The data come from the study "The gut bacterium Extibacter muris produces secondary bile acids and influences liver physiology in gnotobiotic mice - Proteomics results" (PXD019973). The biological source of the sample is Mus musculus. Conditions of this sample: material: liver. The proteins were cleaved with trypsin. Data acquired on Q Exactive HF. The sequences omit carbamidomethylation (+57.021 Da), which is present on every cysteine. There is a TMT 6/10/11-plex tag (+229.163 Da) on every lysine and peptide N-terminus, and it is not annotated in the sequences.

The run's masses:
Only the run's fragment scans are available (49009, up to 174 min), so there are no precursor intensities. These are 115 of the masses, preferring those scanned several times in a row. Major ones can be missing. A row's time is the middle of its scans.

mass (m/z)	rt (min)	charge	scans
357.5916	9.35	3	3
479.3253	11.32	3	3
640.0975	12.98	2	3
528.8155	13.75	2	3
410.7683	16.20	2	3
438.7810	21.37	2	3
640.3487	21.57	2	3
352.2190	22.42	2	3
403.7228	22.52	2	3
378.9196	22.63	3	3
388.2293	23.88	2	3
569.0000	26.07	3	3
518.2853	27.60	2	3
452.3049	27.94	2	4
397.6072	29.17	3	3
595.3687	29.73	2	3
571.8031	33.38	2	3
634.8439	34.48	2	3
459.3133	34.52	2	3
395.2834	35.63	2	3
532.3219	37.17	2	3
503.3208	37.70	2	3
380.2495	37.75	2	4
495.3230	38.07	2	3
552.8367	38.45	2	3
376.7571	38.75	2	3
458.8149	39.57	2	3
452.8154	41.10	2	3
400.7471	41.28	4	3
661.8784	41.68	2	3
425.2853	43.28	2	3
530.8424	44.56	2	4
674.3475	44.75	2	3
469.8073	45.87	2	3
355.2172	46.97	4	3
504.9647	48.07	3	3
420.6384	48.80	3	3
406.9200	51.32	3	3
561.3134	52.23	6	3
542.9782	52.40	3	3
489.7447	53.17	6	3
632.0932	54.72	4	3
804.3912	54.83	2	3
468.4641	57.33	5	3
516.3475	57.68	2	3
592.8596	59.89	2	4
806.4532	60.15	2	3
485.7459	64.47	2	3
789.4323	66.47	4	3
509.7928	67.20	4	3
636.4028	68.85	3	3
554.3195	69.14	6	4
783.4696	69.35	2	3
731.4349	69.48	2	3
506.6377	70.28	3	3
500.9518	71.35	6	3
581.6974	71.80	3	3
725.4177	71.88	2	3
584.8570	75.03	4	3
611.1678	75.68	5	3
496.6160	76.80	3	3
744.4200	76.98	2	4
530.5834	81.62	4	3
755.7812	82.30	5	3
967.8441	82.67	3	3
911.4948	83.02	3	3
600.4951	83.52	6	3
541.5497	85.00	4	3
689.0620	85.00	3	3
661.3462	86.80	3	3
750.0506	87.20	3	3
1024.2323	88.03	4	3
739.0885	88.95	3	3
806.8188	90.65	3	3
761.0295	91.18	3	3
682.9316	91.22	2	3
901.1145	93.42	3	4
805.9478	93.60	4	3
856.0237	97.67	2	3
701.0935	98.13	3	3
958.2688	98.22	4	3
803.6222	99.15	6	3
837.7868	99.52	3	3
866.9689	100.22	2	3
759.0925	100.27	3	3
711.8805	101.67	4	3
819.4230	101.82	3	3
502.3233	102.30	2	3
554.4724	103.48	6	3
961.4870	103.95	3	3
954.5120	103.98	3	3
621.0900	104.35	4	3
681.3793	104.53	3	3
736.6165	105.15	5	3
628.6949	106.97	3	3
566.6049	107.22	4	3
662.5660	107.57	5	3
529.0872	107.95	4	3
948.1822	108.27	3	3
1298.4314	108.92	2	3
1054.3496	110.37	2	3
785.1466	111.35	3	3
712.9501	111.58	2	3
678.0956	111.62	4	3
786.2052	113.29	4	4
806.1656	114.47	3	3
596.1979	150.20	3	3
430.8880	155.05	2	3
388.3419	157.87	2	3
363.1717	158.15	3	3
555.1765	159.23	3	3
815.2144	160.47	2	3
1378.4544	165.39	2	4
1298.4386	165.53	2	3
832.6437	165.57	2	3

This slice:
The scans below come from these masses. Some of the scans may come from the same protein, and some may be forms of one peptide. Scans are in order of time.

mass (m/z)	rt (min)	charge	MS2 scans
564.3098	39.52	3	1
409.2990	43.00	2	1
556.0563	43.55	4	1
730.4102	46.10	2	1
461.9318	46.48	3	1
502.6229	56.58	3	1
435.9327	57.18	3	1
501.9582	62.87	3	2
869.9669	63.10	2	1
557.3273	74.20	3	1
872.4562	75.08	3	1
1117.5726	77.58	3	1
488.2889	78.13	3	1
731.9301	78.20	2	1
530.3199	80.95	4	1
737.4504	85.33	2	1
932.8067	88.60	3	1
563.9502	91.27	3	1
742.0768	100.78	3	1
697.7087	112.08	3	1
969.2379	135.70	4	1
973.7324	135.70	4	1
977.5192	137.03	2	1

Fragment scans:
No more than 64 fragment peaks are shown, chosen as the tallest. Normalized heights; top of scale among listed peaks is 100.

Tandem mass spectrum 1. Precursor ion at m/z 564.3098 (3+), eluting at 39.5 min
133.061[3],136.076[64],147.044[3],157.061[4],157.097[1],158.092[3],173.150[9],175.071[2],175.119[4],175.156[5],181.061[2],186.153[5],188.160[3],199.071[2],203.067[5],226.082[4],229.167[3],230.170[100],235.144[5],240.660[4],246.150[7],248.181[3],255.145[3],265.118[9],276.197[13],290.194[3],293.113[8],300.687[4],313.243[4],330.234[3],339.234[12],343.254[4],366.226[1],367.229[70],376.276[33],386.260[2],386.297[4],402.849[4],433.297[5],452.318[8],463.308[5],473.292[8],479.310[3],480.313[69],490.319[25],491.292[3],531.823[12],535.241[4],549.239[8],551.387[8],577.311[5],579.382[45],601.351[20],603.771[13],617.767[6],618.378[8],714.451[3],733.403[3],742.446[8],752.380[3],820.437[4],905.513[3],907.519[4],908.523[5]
Peaks accounted for: y1 = 376.276, y2 = 490.319, y3 = 618.378, y4 = 733.403, y5 = 820.437, b1 = 367.229, b2 = 480.313, b2(2+) = 240.660, b3 = 579.382, b3(2+) = 290.194, b4 = 742.446, y2-NH3 = 473.292, y3-NH3 = 601.351, a1 = 339.234, a2 = 452.318, a3 = 551.387, a4 = 714.451, internal-SD-CO = 175.071, internal-SD = 203.067, internal-YE-CO = 265.118, internal-YE = 293.113, Imm-Y = 136.076, cleaved tag = 230.170
Putative IDs:
* HLVYESDQNK - firm

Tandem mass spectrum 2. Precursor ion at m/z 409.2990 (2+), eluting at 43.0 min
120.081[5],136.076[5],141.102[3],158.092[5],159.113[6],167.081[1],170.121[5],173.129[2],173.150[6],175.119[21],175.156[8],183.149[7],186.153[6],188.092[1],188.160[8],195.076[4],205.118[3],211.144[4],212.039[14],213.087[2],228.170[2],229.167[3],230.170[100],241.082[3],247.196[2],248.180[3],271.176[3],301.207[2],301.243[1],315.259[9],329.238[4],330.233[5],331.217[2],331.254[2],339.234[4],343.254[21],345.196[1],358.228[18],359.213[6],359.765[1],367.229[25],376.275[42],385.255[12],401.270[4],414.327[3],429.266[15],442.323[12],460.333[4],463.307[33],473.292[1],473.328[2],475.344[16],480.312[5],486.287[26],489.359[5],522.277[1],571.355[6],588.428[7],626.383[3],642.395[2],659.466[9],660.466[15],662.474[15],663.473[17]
Peaks accounted for: none
Putative IDs: unidentified

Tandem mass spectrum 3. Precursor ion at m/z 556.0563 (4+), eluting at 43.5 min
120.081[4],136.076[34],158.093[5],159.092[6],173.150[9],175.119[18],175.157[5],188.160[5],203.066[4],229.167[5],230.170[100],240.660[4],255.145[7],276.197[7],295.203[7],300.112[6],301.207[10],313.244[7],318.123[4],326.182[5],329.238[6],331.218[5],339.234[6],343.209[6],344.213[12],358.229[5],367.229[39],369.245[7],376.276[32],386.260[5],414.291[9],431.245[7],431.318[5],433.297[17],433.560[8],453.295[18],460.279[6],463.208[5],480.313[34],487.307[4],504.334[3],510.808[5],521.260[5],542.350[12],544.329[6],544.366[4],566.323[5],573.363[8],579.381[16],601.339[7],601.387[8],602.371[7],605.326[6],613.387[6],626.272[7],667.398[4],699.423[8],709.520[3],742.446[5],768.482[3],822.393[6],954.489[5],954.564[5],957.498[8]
Relative to scan 1, this peptide measures about 530.29 Da heavier. Recurring here: scan 1's b1, b2, b2(2+), b3, b4 and y1.
Peaks accounted for: y1 = 376.276, y2 = 433.297, y4(2+) = 453.295, y5(2+) = 510.808, b1 = 367.229, b2 = 480.313, b2(2+) = 240.660, b3 = 579.381, b4 = 742.446, y6-NH3(2+) = 566.323, a1 = 339.234, Imm-Y = 136.076, cleaved tag = 230.170
Putative IDs:
* HLVYESDQN(+0.98)KDGK - firm

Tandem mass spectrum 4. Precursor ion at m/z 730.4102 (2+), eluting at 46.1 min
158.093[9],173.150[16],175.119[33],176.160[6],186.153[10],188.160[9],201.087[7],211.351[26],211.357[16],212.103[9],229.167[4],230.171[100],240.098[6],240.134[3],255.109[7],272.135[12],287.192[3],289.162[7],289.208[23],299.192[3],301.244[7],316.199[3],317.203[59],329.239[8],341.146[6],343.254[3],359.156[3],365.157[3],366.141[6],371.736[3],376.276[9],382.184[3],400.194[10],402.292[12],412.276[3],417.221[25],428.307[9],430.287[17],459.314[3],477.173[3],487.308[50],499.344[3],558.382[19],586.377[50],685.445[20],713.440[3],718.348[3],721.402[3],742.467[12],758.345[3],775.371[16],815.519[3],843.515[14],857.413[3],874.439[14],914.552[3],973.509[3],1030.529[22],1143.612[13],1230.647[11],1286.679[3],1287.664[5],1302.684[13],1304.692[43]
Peaks accounted for: y1 = 175.119, y2 = 289.162, y3 = 417.221, y6 = 718.348, y7 = 775.371, y8 = 874.439, y9 = 973.509, y10 = 1030.529, y11 = 1143.612, b1 = 317.203, b2 = 430.287, b3 = 487.308, b4 = 586.377, b5 = 685.445, b6 = 742.467, b7 = 843.515, b8 = 914.552, y1-NH3 = 158.093, y2-NH3 = 272.135, y3-NH3 = 400.194, y7-NH3 = 758.345, y8-NH3 = 857.413, b2-H2O = 412.276, a1 = 289.208, a2 = 402.292, a3 = 459.314, a4 = 558.382, a7 = 815.519, prec-H2O(2+) = 721.402, internal-AE = 201.087, internal-GTAE = 359.156, cleaved tag = 230.171
Putative IDs:
* SIGVVGTAEQNR - firm

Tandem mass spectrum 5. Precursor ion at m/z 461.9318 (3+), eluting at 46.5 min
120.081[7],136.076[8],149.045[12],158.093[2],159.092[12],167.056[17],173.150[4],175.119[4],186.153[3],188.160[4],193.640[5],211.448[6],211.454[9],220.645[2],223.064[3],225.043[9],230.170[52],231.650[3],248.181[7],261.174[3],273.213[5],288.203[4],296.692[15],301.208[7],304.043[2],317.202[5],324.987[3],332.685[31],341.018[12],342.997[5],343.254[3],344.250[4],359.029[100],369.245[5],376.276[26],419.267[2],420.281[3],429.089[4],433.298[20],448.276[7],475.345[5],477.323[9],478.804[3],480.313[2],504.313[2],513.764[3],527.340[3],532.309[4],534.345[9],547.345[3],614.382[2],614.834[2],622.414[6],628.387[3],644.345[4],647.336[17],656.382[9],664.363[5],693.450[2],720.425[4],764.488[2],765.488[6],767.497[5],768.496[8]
Peaks accounted for: y1 = 376.276, y2 = 433.298, y3 = 534.345, y4 = 720.425, b1(2+) = 193.640, b3 = 664.363, b3(2+) = 332.685, b2-NH3 = 532.309, b3-NH3 = 647.336, Imm-Y = 136.076, Imm-W = 159.092, cleaved tag = 230.170
Putative IDs:
* RYDWTGK - firm

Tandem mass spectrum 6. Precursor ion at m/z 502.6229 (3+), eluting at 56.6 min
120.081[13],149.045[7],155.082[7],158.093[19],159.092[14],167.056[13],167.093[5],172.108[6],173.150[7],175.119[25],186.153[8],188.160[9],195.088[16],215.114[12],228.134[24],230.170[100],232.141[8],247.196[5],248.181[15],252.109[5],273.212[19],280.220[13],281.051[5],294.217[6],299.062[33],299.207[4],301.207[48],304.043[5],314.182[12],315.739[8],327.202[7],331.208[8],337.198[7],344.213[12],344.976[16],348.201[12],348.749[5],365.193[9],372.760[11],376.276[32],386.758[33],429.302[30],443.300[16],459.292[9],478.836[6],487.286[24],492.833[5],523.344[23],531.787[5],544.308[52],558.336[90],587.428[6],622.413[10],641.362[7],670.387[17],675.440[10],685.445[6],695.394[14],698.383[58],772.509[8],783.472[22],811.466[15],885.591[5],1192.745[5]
Peaks accounted for: y1 = 175.119, y2 = 232.141, y3 = 331.208, y6 = 558.336, y7 = 695.394, y7(2+) = 348.201, b1 = 301.207, b2 = 487.286, b3 = 544.308, b4 = 641.362, b5 = 698.383, b6 = 811.466, b9(2+) = 531.787, y1-NH3 = 158.093, y2-NH3 = 215.114, y3-NH3 = 314.182, a1 = 273.212, a2 = 459.292, a5 = 670.387, a6 = 783.472, internal-GP = 155.082, internal-HG-CO = 167.093, internal-HG = 195.088, internal-GGI = 228.134, internal-HGG = 252.109, internal-GGIV = 327.202, internal-GLHG = 365.193, Imm-W = 159.092, cleaved tag = 230.170
Putative IDs:
* AWGPGLHGGIVGR - firm

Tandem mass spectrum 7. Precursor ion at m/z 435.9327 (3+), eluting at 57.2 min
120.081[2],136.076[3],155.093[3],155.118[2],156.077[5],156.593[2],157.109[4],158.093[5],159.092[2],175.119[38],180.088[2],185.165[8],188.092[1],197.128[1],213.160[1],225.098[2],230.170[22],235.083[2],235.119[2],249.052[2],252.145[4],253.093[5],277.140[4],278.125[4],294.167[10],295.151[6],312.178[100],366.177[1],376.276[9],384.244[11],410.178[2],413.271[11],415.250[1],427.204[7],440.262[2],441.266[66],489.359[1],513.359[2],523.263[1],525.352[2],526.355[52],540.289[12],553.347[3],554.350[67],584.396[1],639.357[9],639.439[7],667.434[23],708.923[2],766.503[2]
Peaks accounted for: y1 = 175.119, y2 = 312.178, y2(2+) = 156.593, y3 = 427.204, y4 = 540.289, y5 = 639.357, b2 = 384.244, b3 = 441.266, b4 = 554.350, b5 = 667.434, b6 = 766.503, y1-H2O = 157.109, y1-NH3 = 158.093, y2-H2O = 294.167, y2-NH3 = 295.151, y3-NH3 = 410.178, y4-NH3 = 523.263, a3 = 413.271, a4 = 526.355, a5 = 639.439, internal-LV-CO = 185.165, internal-LV = 213.160, internal-DH-CO = 225.098, internal-DH = 253.093, internal-IDH = 366.177, cleaved tag = 230.170
Putative IDs:
* PGGLLVIDHR - firm

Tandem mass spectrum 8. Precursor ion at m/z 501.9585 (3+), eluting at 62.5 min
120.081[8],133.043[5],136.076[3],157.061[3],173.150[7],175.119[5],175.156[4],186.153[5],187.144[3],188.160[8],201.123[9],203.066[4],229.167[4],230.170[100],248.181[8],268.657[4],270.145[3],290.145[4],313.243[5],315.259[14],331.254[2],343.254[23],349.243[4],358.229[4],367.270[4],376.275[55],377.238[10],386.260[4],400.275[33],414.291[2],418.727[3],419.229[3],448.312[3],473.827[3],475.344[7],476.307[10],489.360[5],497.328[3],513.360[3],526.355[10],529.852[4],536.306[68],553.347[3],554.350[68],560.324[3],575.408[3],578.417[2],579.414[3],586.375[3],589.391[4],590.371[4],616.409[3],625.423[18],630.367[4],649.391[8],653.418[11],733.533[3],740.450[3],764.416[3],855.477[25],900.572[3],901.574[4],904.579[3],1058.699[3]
Peaks accounted for: y1 = 376.275, y2 = 536.306, y2(2+) = 268.657, y3 = 649.391, y4 = 764.416, b1 = 343.254, b2 = 400.275, b3 = 497.328, b4 = 554.350, b5 = 653.418, b6 = 740.450, b7 = 855.477, a1 = 315.259, a4 = 526.355, a5 = 625.423, internal-SD = 203.066, Imm-C(cam) = 133.043, cleaved tag = 230.170
Putative IDs:
* LGPGVSDICK - firm

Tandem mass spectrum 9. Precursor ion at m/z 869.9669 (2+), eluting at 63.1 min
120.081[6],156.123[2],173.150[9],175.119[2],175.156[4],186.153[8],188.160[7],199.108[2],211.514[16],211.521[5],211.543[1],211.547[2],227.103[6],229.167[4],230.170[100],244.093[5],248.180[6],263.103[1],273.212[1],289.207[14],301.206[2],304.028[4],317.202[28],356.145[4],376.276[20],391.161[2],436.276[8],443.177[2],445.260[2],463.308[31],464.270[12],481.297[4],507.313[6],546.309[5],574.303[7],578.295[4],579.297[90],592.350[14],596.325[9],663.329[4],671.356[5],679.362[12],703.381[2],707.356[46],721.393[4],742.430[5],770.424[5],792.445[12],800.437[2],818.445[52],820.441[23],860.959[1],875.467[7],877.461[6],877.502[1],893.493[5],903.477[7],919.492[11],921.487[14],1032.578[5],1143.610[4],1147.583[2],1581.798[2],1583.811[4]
Peaks accounted for: y1 = 376.276, y2 = 463.308, y3 = 592.350, y4 = 721.393, y5 = 818.445, y6 = 919.492, y7 = 1032.578, b1 = 317.202, b2 = 464.270, b3 = 579.297, b4 = 707.356, b5 = 820.441, b6 = 921.487, b8 = 1147.583, y4-H2O = 703.381, y5-H2O = 800.437, y8-NH3 = 1143.610, b6-H2O = 903.477, a1 = 289.207, a2 = 436.276, a4 = 679.362, a5 = 792.445, a6 = 893.493, prec-H2O(2+) = 860.959, internal-TP = 199.108, internal-PE = 227.103, internal-DQ = 244.093, internal-FD = 263.103, internal-PEE = 356.145, internal-FDQ = 391.161, internal-PEES = 443.177, Imm-F = 120.081, cleaved tag = 230.170
Putative IDs:
* SFDQLTPEESK - firm

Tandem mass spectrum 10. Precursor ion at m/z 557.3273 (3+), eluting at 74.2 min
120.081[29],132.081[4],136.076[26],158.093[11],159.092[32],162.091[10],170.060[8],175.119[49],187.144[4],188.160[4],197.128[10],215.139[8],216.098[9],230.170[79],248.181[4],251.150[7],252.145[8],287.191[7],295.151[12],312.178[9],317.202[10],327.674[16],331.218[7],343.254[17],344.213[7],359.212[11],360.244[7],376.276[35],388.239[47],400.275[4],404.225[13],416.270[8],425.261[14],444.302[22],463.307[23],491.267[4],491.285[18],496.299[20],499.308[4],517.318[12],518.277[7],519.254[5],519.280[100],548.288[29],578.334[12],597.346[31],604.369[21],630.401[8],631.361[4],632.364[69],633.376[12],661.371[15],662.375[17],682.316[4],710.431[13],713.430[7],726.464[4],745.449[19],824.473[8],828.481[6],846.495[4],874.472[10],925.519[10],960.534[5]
Peaks accounted for: y1 = 175.119, y2 = 312.178, y3 = 425.261, y4 = 496.299, y5 = 597.346, y6 = 710.431, y7 = 824.473, y8 = 925.519, b1 = 287.191, b2 = 388.239, b3 = 519.280, b4 = 632.364, b5 = 745.449, b6 = 846.495, b7 = 960.534, y1-NH3 = 158.093, y2-NH3 = 295.151, y7-NH3(2+) = 404.225, b6-H2O = 828.481, a2 = 360.244, a3 = 491.285, a4 = 604.369, internal-LT-CO = 187.144, internal-LT-H2O = 197.128, internal-LT = 215.139, internal-TN = 216.098, internal-LH = 251.150, cleaved tag = 230.170
Putative IDs:
* GTMILTNLTALHR - firm

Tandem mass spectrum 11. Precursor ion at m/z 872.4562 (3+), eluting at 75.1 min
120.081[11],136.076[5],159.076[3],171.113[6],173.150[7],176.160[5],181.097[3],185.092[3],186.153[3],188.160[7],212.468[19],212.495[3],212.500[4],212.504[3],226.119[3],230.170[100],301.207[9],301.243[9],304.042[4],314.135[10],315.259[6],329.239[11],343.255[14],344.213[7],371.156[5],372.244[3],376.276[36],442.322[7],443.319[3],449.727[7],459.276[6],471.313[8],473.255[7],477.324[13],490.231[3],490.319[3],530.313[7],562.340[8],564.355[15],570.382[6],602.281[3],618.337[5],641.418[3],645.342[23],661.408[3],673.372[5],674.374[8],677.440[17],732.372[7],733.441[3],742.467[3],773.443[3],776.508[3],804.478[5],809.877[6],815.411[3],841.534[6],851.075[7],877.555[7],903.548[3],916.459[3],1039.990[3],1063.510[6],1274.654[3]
Peaks accounted for: y1 = 376.276, y2 = 477.324, y3 = 564.355, y4 = 677.440, y5 = 776.508, y6 = 877.555, b1 = 301.207, b2 = 372.244, b3 = 459.276, b4 = 530.313, b5 = 645.342, b6 = 732.372, b9 = 1063.510, b7-H2O = 815.411, b8-H2O = 916.459, internal-PTD = 314.135, internal-PTDG = 371.156, Imm-F = 120.081, cleaved tag = 230.170
Putative IDs:
* AASADSTTEGTPTDGFTVLSTK - firm

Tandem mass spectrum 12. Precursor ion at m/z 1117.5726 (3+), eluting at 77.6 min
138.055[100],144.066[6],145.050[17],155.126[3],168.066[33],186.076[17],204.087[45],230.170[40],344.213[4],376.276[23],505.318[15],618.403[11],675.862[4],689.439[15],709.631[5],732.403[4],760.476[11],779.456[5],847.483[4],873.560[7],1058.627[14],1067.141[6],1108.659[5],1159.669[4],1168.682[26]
Peaks accounted for: y1 = 376.276, y2 = 505.318, y3 = 618.403, y4 = 689.439, y5 = 760.476, y6 = 873.560, b1 = 344.213, HexNAc fragment = 138.055, HexNAc fragment = 144.066, HexNAc-2H2O = 168.066, HexNAc-H2O = 186.076, HexNAc = 204.087, Y1(3+) = 779.456, Y0(2+) = 1067.141, Y1(2+) = 1168.682, cleaved tag = 230.170
Putative IDs:
* N(+1216.42)STKEEILAALEK isolated at M+1 - good

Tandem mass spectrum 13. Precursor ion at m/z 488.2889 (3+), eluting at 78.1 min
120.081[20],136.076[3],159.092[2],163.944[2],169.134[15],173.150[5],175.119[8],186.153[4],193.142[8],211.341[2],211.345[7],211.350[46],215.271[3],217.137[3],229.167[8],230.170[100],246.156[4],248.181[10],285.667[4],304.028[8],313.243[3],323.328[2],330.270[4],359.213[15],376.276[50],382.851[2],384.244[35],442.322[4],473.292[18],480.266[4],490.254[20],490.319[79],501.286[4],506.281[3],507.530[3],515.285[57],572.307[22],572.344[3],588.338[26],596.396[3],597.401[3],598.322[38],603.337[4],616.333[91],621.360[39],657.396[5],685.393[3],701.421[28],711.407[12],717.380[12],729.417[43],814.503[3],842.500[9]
Peaks accounted for: y1 = 376.276, y2 = 490.319, y3 = 621.360, b2 = 384.244, b3 = 515.285, b4 = 616.333, b5 = 729.417, b6 = 842.500, y2-NH3 = 473.292, y4-NH3(2+) = 359.213, b4-H2O = 598.322, b5-H2O = 711.407, a4 = 588.338, a5 = 701.421, a6 = 814.503, cleaved tag = 230.170
Putative IDs:
* PGMTLLMNK - firm

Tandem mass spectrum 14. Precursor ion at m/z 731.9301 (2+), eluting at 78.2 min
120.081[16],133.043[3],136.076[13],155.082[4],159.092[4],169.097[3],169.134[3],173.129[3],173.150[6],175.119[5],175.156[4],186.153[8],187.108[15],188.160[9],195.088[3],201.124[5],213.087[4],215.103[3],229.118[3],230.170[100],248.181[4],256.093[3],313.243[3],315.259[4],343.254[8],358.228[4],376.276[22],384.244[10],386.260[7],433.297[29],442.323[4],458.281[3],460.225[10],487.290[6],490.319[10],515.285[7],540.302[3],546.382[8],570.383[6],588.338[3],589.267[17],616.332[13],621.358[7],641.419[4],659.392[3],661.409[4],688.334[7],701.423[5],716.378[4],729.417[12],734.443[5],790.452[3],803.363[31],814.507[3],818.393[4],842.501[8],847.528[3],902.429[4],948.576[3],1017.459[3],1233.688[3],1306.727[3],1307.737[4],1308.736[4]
The same neutral mass as scan 13, in a different charge state and at about the same time. Recurring here: that scan's b2, b3, b4, b5, b6, y1, y2 and y3.
Peaks accounted for: y1 = 376.276, y2 = 490.319, y3 = 621.358, y4 = 734.443, y5 = 847.528, y6 = 948.576, b2 = 384.244, b3 = 515.285, b4 = 616.332, b5 = 729.417, b6 = 842.501, a3 = 487.290, a4 = 588.338, a5 = 701.423, a6 = 814.507, cleaved tag = 230.170
Putative IDs:
* PGMTLLMNK - firm

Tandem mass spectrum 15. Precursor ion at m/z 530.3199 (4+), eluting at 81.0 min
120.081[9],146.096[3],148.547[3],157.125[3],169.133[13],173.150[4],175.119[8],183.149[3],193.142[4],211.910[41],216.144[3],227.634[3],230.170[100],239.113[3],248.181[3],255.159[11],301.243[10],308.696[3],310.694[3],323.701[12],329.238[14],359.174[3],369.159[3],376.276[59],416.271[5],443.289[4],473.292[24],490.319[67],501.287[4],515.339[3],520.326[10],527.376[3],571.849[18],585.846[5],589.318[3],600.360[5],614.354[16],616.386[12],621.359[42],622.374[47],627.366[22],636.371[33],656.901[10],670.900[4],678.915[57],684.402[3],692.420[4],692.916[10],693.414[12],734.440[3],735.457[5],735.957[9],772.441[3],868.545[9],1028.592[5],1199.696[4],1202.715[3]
Compared with scan 14, the neutral mass is about 655.40 Da heavier. Recurring here: that scan's y1, y2, y3 and y4.
Peaks accounted for: y1 = 376.276, y2 = 490.319, y3 = 621.359, y4 = 734.440, b1 = 329.238, b2 = 416.271, b3 = 515.339, b4 = 616.386, b6(2+) = 443.289, b8(2+) = 520.326, b9(2+) = 585.846, b10(2+) = 636.371, b11(2+) = 692.916, y2-NH3 = 473.292, b6-NH3 = 868.545, b10-H2O(2+) = 627.366, b11-NH3(2+) = 684.402, a1 = 301.243, internal-LMN = 359.174, cleaved tag = 230.170, b11(2+)+i = 693.414
Putative IDs:
* VSVTIRPGMTLLMNK - firm

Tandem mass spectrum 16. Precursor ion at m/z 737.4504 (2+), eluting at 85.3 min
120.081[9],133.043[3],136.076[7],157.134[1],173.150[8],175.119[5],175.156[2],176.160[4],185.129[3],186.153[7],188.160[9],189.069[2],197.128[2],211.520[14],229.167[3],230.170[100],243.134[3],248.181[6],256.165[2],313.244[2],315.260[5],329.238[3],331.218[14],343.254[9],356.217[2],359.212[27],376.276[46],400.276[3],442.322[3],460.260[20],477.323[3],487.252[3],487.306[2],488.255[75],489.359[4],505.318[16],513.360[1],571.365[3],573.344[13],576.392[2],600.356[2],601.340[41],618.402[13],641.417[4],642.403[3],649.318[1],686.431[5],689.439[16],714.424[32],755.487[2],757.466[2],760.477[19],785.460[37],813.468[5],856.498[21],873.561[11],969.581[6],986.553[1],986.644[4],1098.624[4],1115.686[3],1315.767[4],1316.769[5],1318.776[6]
Peaks accounted for: y1 = 376.276, y2 = 505.318, y3 = 618.402, y4 = 689.439, y5 = 760.477, y6 = 873.561, y7 = 986.644, y8 = 1115.686, b1 = 359.212, b2 = 488.255, b3 = 601.340, b4 = 714.424, b5 = 785.460, b6 = 856.498, b7 = 969.581, b8 = 1098.624, y2-H2O = 487.306, a1 = 331.218, a2 = 460.260, a3 = 573.344, a4 = 686.431, a5 = 757.466, internal-LA-CO = 157.134, internal-LA = 185.129, internal-EI = 243.134, internal-LAA = 256.165, internal-EIL = 356.217, cleaved tag = 230.170
Putative IDs:
* EEILAALEK - firm

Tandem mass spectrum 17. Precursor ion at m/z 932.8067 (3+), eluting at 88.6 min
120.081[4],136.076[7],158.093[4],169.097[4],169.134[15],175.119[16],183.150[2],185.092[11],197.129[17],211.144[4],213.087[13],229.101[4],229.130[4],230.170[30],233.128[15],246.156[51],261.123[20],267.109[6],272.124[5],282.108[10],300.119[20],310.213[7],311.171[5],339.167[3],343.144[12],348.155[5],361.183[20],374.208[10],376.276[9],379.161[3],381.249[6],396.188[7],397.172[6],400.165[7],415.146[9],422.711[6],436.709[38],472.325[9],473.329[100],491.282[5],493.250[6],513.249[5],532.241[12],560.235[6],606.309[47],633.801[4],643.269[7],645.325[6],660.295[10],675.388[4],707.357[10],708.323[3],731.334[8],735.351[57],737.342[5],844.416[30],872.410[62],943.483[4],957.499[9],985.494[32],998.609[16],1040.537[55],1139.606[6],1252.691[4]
Peaks accounted for: y1 = 175.119, y2 = 246.156, y3 = 361.183, y6 = 660.295, y7 = 731.334, y8 = 844.416, y8(2+) = 422.711, y9 = 943.483, y10 = 1040.537, y11 = 1139.606, y12 = 1252.691, b2 = 491.282, b3 = 606.309, b4 = 735.351, b5 = 872.410, b5(2+) = 436.709, b6 = 985.494, b6(2+) = 493.250, y1-NH3 = 158.093, y2-NH3 = 229.130, y6-NH3 = 643.269, b9-H2O(2+) = 633.801, a4 = 707.357, a6 = 957.499, internal-AP = 169.097, internal-VP-CO = 169.134, internal-IP-CO = 183.150, internal-SP = 185.092, internal-VP = 197.129, internal-IP = 211.144, internal-PD = 213.087, internal-PY-CO = 233.128, internal-PY = 261.123, internal-EH = 267.109, internal-PDS-H2O = 282.108, internal-PDS = 300.119, internal-LVP = 310.213, internal-SPY = 348.155, internal-PYL = 374.208, internal-PVIA = 381.249, internal-PDSP = 397.172, internal-PSDD = 415.146, internal-PDSPY = 560.235, Imm-F = 120.081, Imm-Y = 136.076, cleaved tag = 230.170
Putative IDs:
* FNDEHIPDSPYLVPVIAPSDDAR - firm

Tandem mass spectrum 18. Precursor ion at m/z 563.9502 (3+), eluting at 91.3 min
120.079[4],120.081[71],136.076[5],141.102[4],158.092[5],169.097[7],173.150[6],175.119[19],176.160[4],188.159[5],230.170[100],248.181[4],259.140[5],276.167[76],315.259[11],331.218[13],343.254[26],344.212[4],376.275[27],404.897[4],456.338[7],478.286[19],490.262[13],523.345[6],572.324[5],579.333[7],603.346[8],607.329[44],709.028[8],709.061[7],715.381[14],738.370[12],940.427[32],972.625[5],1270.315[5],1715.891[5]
Peaks accounted for: y1 = 175.119, y2 = 276.167, y4 = 490.262, y5 = 603.346, b1 = 331.218, b2 = 478.286, b3 = 607.329, b4 = 738.370, b6 = 940.427, y1-NH3 = 158.092, y2-NH3 = 259.140, a3 = 579.333, Imm-F = 120.081, cleaved tag = 230.170
Putative IDs:
* TFEMSDFIVDTR - firm

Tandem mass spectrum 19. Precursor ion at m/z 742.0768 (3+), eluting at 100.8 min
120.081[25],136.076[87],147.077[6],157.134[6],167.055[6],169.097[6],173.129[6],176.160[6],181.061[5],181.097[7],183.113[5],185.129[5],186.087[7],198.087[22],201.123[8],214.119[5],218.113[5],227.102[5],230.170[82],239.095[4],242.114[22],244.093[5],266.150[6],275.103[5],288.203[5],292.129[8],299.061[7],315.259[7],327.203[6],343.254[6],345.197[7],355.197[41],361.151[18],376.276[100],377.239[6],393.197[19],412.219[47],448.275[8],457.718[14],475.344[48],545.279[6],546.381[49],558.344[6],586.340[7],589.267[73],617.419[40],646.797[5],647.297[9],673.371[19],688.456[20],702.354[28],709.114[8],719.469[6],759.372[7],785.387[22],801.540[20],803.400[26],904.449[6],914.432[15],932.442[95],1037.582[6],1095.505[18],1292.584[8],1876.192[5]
Peaks accounted for: y1 = 376.276, y2 = 475.344, y3 = 546.381, y4 = 617.419, y5 = 688.456, y6 = 801.540, b1 = 345.197, b3 = 589.267, b4 = 702.354, b5 = 803.400, b6 = 932.442, b7 = 1095.505, b5-H2O = 785.387, b6-H2O = 914.432, b9-H2O = 1292.584, a6 = 904.449, internal-LA-CO = 157.134, internal-SI-CO = 173.129, internal-SI-H2O = 183.113, internal-LA = 185.129, internal-SI = 201.123, internal-AAA = 214.119, internal-YQ = 292.129, internal-LAAA = 327.203, Imm-Y = 136.076, cleaved tag = 230.170
Putative IDs:
* DEDITEYQSILAAAVK - firm

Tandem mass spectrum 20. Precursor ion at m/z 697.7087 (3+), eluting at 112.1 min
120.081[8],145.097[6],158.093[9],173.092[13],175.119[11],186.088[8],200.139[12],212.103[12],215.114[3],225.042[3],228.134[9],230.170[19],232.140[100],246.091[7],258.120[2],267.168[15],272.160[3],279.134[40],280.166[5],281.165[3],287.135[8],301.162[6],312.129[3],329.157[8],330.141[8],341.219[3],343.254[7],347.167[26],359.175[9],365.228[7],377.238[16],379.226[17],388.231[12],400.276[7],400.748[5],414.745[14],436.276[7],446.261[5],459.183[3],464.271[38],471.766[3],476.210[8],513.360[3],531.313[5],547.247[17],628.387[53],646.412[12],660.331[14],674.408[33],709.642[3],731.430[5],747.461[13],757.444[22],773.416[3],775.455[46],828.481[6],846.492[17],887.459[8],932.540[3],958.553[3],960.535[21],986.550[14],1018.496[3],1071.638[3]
Peaks accounted for: y1 = 175.119, y2 = 232.140, y3 = 347.167, y4 = 476.210, y5 = 547.247, y6 = 660.331, y7 = 773.416, y8 = 887.459, y9 = 1018.496, b1 = 377.238, b2 = 464.271, b4 = 674.408, b5 = 775.455, b6 = 846.492, b7 = 960.535, y1-NH3 = 158.093, y2-NH3 = 215.114, y3-H2O = 329.157, y3-NH3 = 330.141, y4-NH3 = 459.183, b2-H2O = 446.261, b5-H2O = 757.444, b6-H2O = 828.481, a2 = 436.276, a4 = 646.412, a5 = 747.461, a7 = 932.540, internal-TA-CO = 145.097, internal-TA = 173.092, internal-AN = 186.088, internal-NL-CO = 200.139, internal-NL = 228.134, internal-MN = 246.091, internal-TAN = 287.135, internal-NLL = 341.219, internal-NLM = 359.175, Imm-F = 120.081, cleaved tag = 230.170
Putative IDs:
* FSPLTANLMNLLAEN(+0.98)GR - firm

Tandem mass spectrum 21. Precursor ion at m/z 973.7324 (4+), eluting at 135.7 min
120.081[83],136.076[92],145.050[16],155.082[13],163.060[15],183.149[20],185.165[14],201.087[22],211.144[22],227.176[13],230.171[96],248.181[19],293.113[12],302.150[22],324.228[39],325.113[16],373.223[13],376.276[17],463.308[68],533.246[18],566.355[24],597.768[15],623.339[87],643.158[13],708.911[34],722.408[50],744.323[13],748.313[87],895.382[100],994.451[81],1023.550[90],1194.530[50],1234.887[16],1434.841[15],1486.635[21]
Peaks accounted for: y1 = 376.276, y2 = 463.308, y3 = 623.339, y4 = 722.408, y7 = 1023.550, b4 = 748.313, b5 = 895.382, b6 = 994.451, b8 = 1194.530, b10 = 1486.635, internal-PG = 155.082, internal-PL-CO = 183.149, internal-AE = 201.087, internal-PL = 211.144, internal-LL = 227.176, internal-EY = 293.113, internal-PGF = 302.150, internal-PLL = 324.228, internal-PLLLE = 566.355, Imm-F = 120.081, Imm-Y = 136.076, cleaved tag = 230.171
Putative IDs:
* QCDDFVAEYEPLLLEILVEVM(+15.99)DPGFVCSK isolated at M+2 - fair
* QCDDFVAEYEP(+15.99)LLLEILVEVMDPGFVCSK isolated at M+2 - speculative
These differ only in where the modification sits.

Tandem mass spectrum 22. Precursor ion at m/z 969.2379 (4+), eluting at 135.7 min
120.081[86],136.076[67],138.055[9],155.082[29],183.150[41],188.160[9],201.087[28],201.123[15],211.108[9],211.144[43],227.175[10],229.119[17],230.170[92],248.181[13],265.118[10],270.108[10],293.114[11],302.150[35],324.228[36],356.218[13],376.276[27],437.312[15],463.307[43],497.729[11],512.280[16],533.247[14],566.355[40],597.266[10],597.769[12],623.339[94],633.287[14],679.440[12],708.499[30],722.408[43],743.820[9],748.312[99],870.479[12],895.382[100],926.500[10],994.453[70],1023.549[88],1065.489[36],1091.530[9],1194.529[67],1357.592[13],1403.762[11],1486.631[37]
Peaks accounted for: y1 = 376.276, y2 = 463.307, y3 = 623.339, y4 = 722.408, y6 = 926.500, y7 = 1023.549, y7(2+) = 512.280, b3 = 633.287, b4 = 748.312, b5 = 895.382, b6 = 994.453, b7 = 1065.489, b8 = 1194.529, b9 = 1357.592, b10 = 1486.631, internal-PG = 155.082, internal-PL-CO = 183.150, internal-AE = 201.087, internal-VE-CO = 201.123, internal-VE-H2O = 211.108, internal-PL = 211.144, internal-LL = 227.175, internal-VE = 229.119, internal-EY-CO = 265.118, internal-DPG = 270.108, internal-EY = 293.114, internal-PGF = 302.150, internal-PLL = 324.228, internal-LLE = 356.218, internal-PLLL = 437.312, internal-PLLLE = 566.355, internal-PLLLEI = 679.440, Imm-F = 120.081, Imm-Y = 136.076, cleaved tag = 230.170
Putative IDs:
* QCDDFVAEYEPLLLEILVEVMDPGFVCSK - firm

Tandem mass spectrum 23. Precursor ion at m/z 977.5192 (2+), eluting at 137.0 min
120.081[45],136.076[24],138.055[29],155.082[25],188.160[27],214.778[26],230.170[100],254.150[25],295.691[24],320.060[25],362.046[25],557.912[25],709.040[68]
Peaks accounted for: none
Putative IDs: none found

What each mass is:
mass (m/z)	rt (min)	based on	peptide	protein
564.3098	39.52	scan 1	HLVYESDQNK	Calu
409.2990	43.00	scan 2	no label	-
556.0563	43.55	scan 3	HLVYESDQN(+0.98)KDGK	Calu
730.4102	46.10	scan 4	SIGVVGTAEQNR	Ddt
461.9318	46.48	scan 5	RYDWTGK	Fxn
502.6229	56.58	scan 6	AWGPGLHGGIVGR	Flnb
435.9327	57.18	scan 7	PGGLLVIDHR	Gnmt
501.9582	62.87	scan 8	LGPGVSDICK	Psap
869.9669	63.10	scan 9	SFDQLTPEESK	Calu
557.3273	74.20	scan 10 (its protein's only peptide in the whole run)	GTMILTNLTALHR	Cyp2j5 (rests on one peptide)
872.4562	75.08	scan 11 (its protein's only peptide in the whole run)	AASADSTTEGTPTDGFTVLSTK	Macroh2a1 (rests on one peptide)
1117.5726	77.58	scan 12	N(+1216.42)STKEEILAALEK isolated at M+1	Psap
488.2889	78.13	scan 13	PGMTLLMNK	Ddt
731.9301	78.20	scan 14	PGMTLLMNK	Ddt
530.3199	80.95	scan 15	VSVTIRPGMTLLMNK	Ddt
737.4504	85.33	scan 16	EEILAALEK	Psap
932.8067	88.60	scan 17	FNDEHIPDSPYLVPVIAPSDDAR	Flnb
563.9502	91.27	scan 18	TFEMSDFIVDTR	Flnb
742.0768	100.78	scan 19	DEDITEYQSILAAAVK	Gstk1
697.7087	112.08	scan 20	FSPLTANLMNLLAEN(+0.98)GR	Atp5po
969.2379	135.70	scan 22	QCDDFVAEYEPLLLEILVEVMDPGFVCSK	Psap
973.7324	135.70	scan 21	QCDDFVAEYEPLLLEILVEVM(+15.99)DPGFVCSK isolated at M+2 (site uncertain)	Psap
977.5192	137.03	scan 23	no label	-

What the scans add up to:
- Scans 1, 3 and 9: 3 peptides of Calumenin (Calu, O35887). These scans cover residues 60-70 and 272-284 of its 315 residues.
- Scans 4, 13, 14 and 15: 3 peptides of D-dopachrome decarboxylase (Ddt, O35215). These scans cover residues 38-52 and 64-75 of its 118 residues.
- Scans 6, 17 and 18: 3 peptides of Filamin-B (Flnb, Q80X90). These scans cover residues 554-566, 2017-2028 and 2266-2288 of its 2602 residues.
- Scans 8, 12, 16, 21 and 22: 4 peptides of Prosaposin (Psap, Q61207). These scans cover residues 232-241, 459-471 and 483-511 of its 557 residues.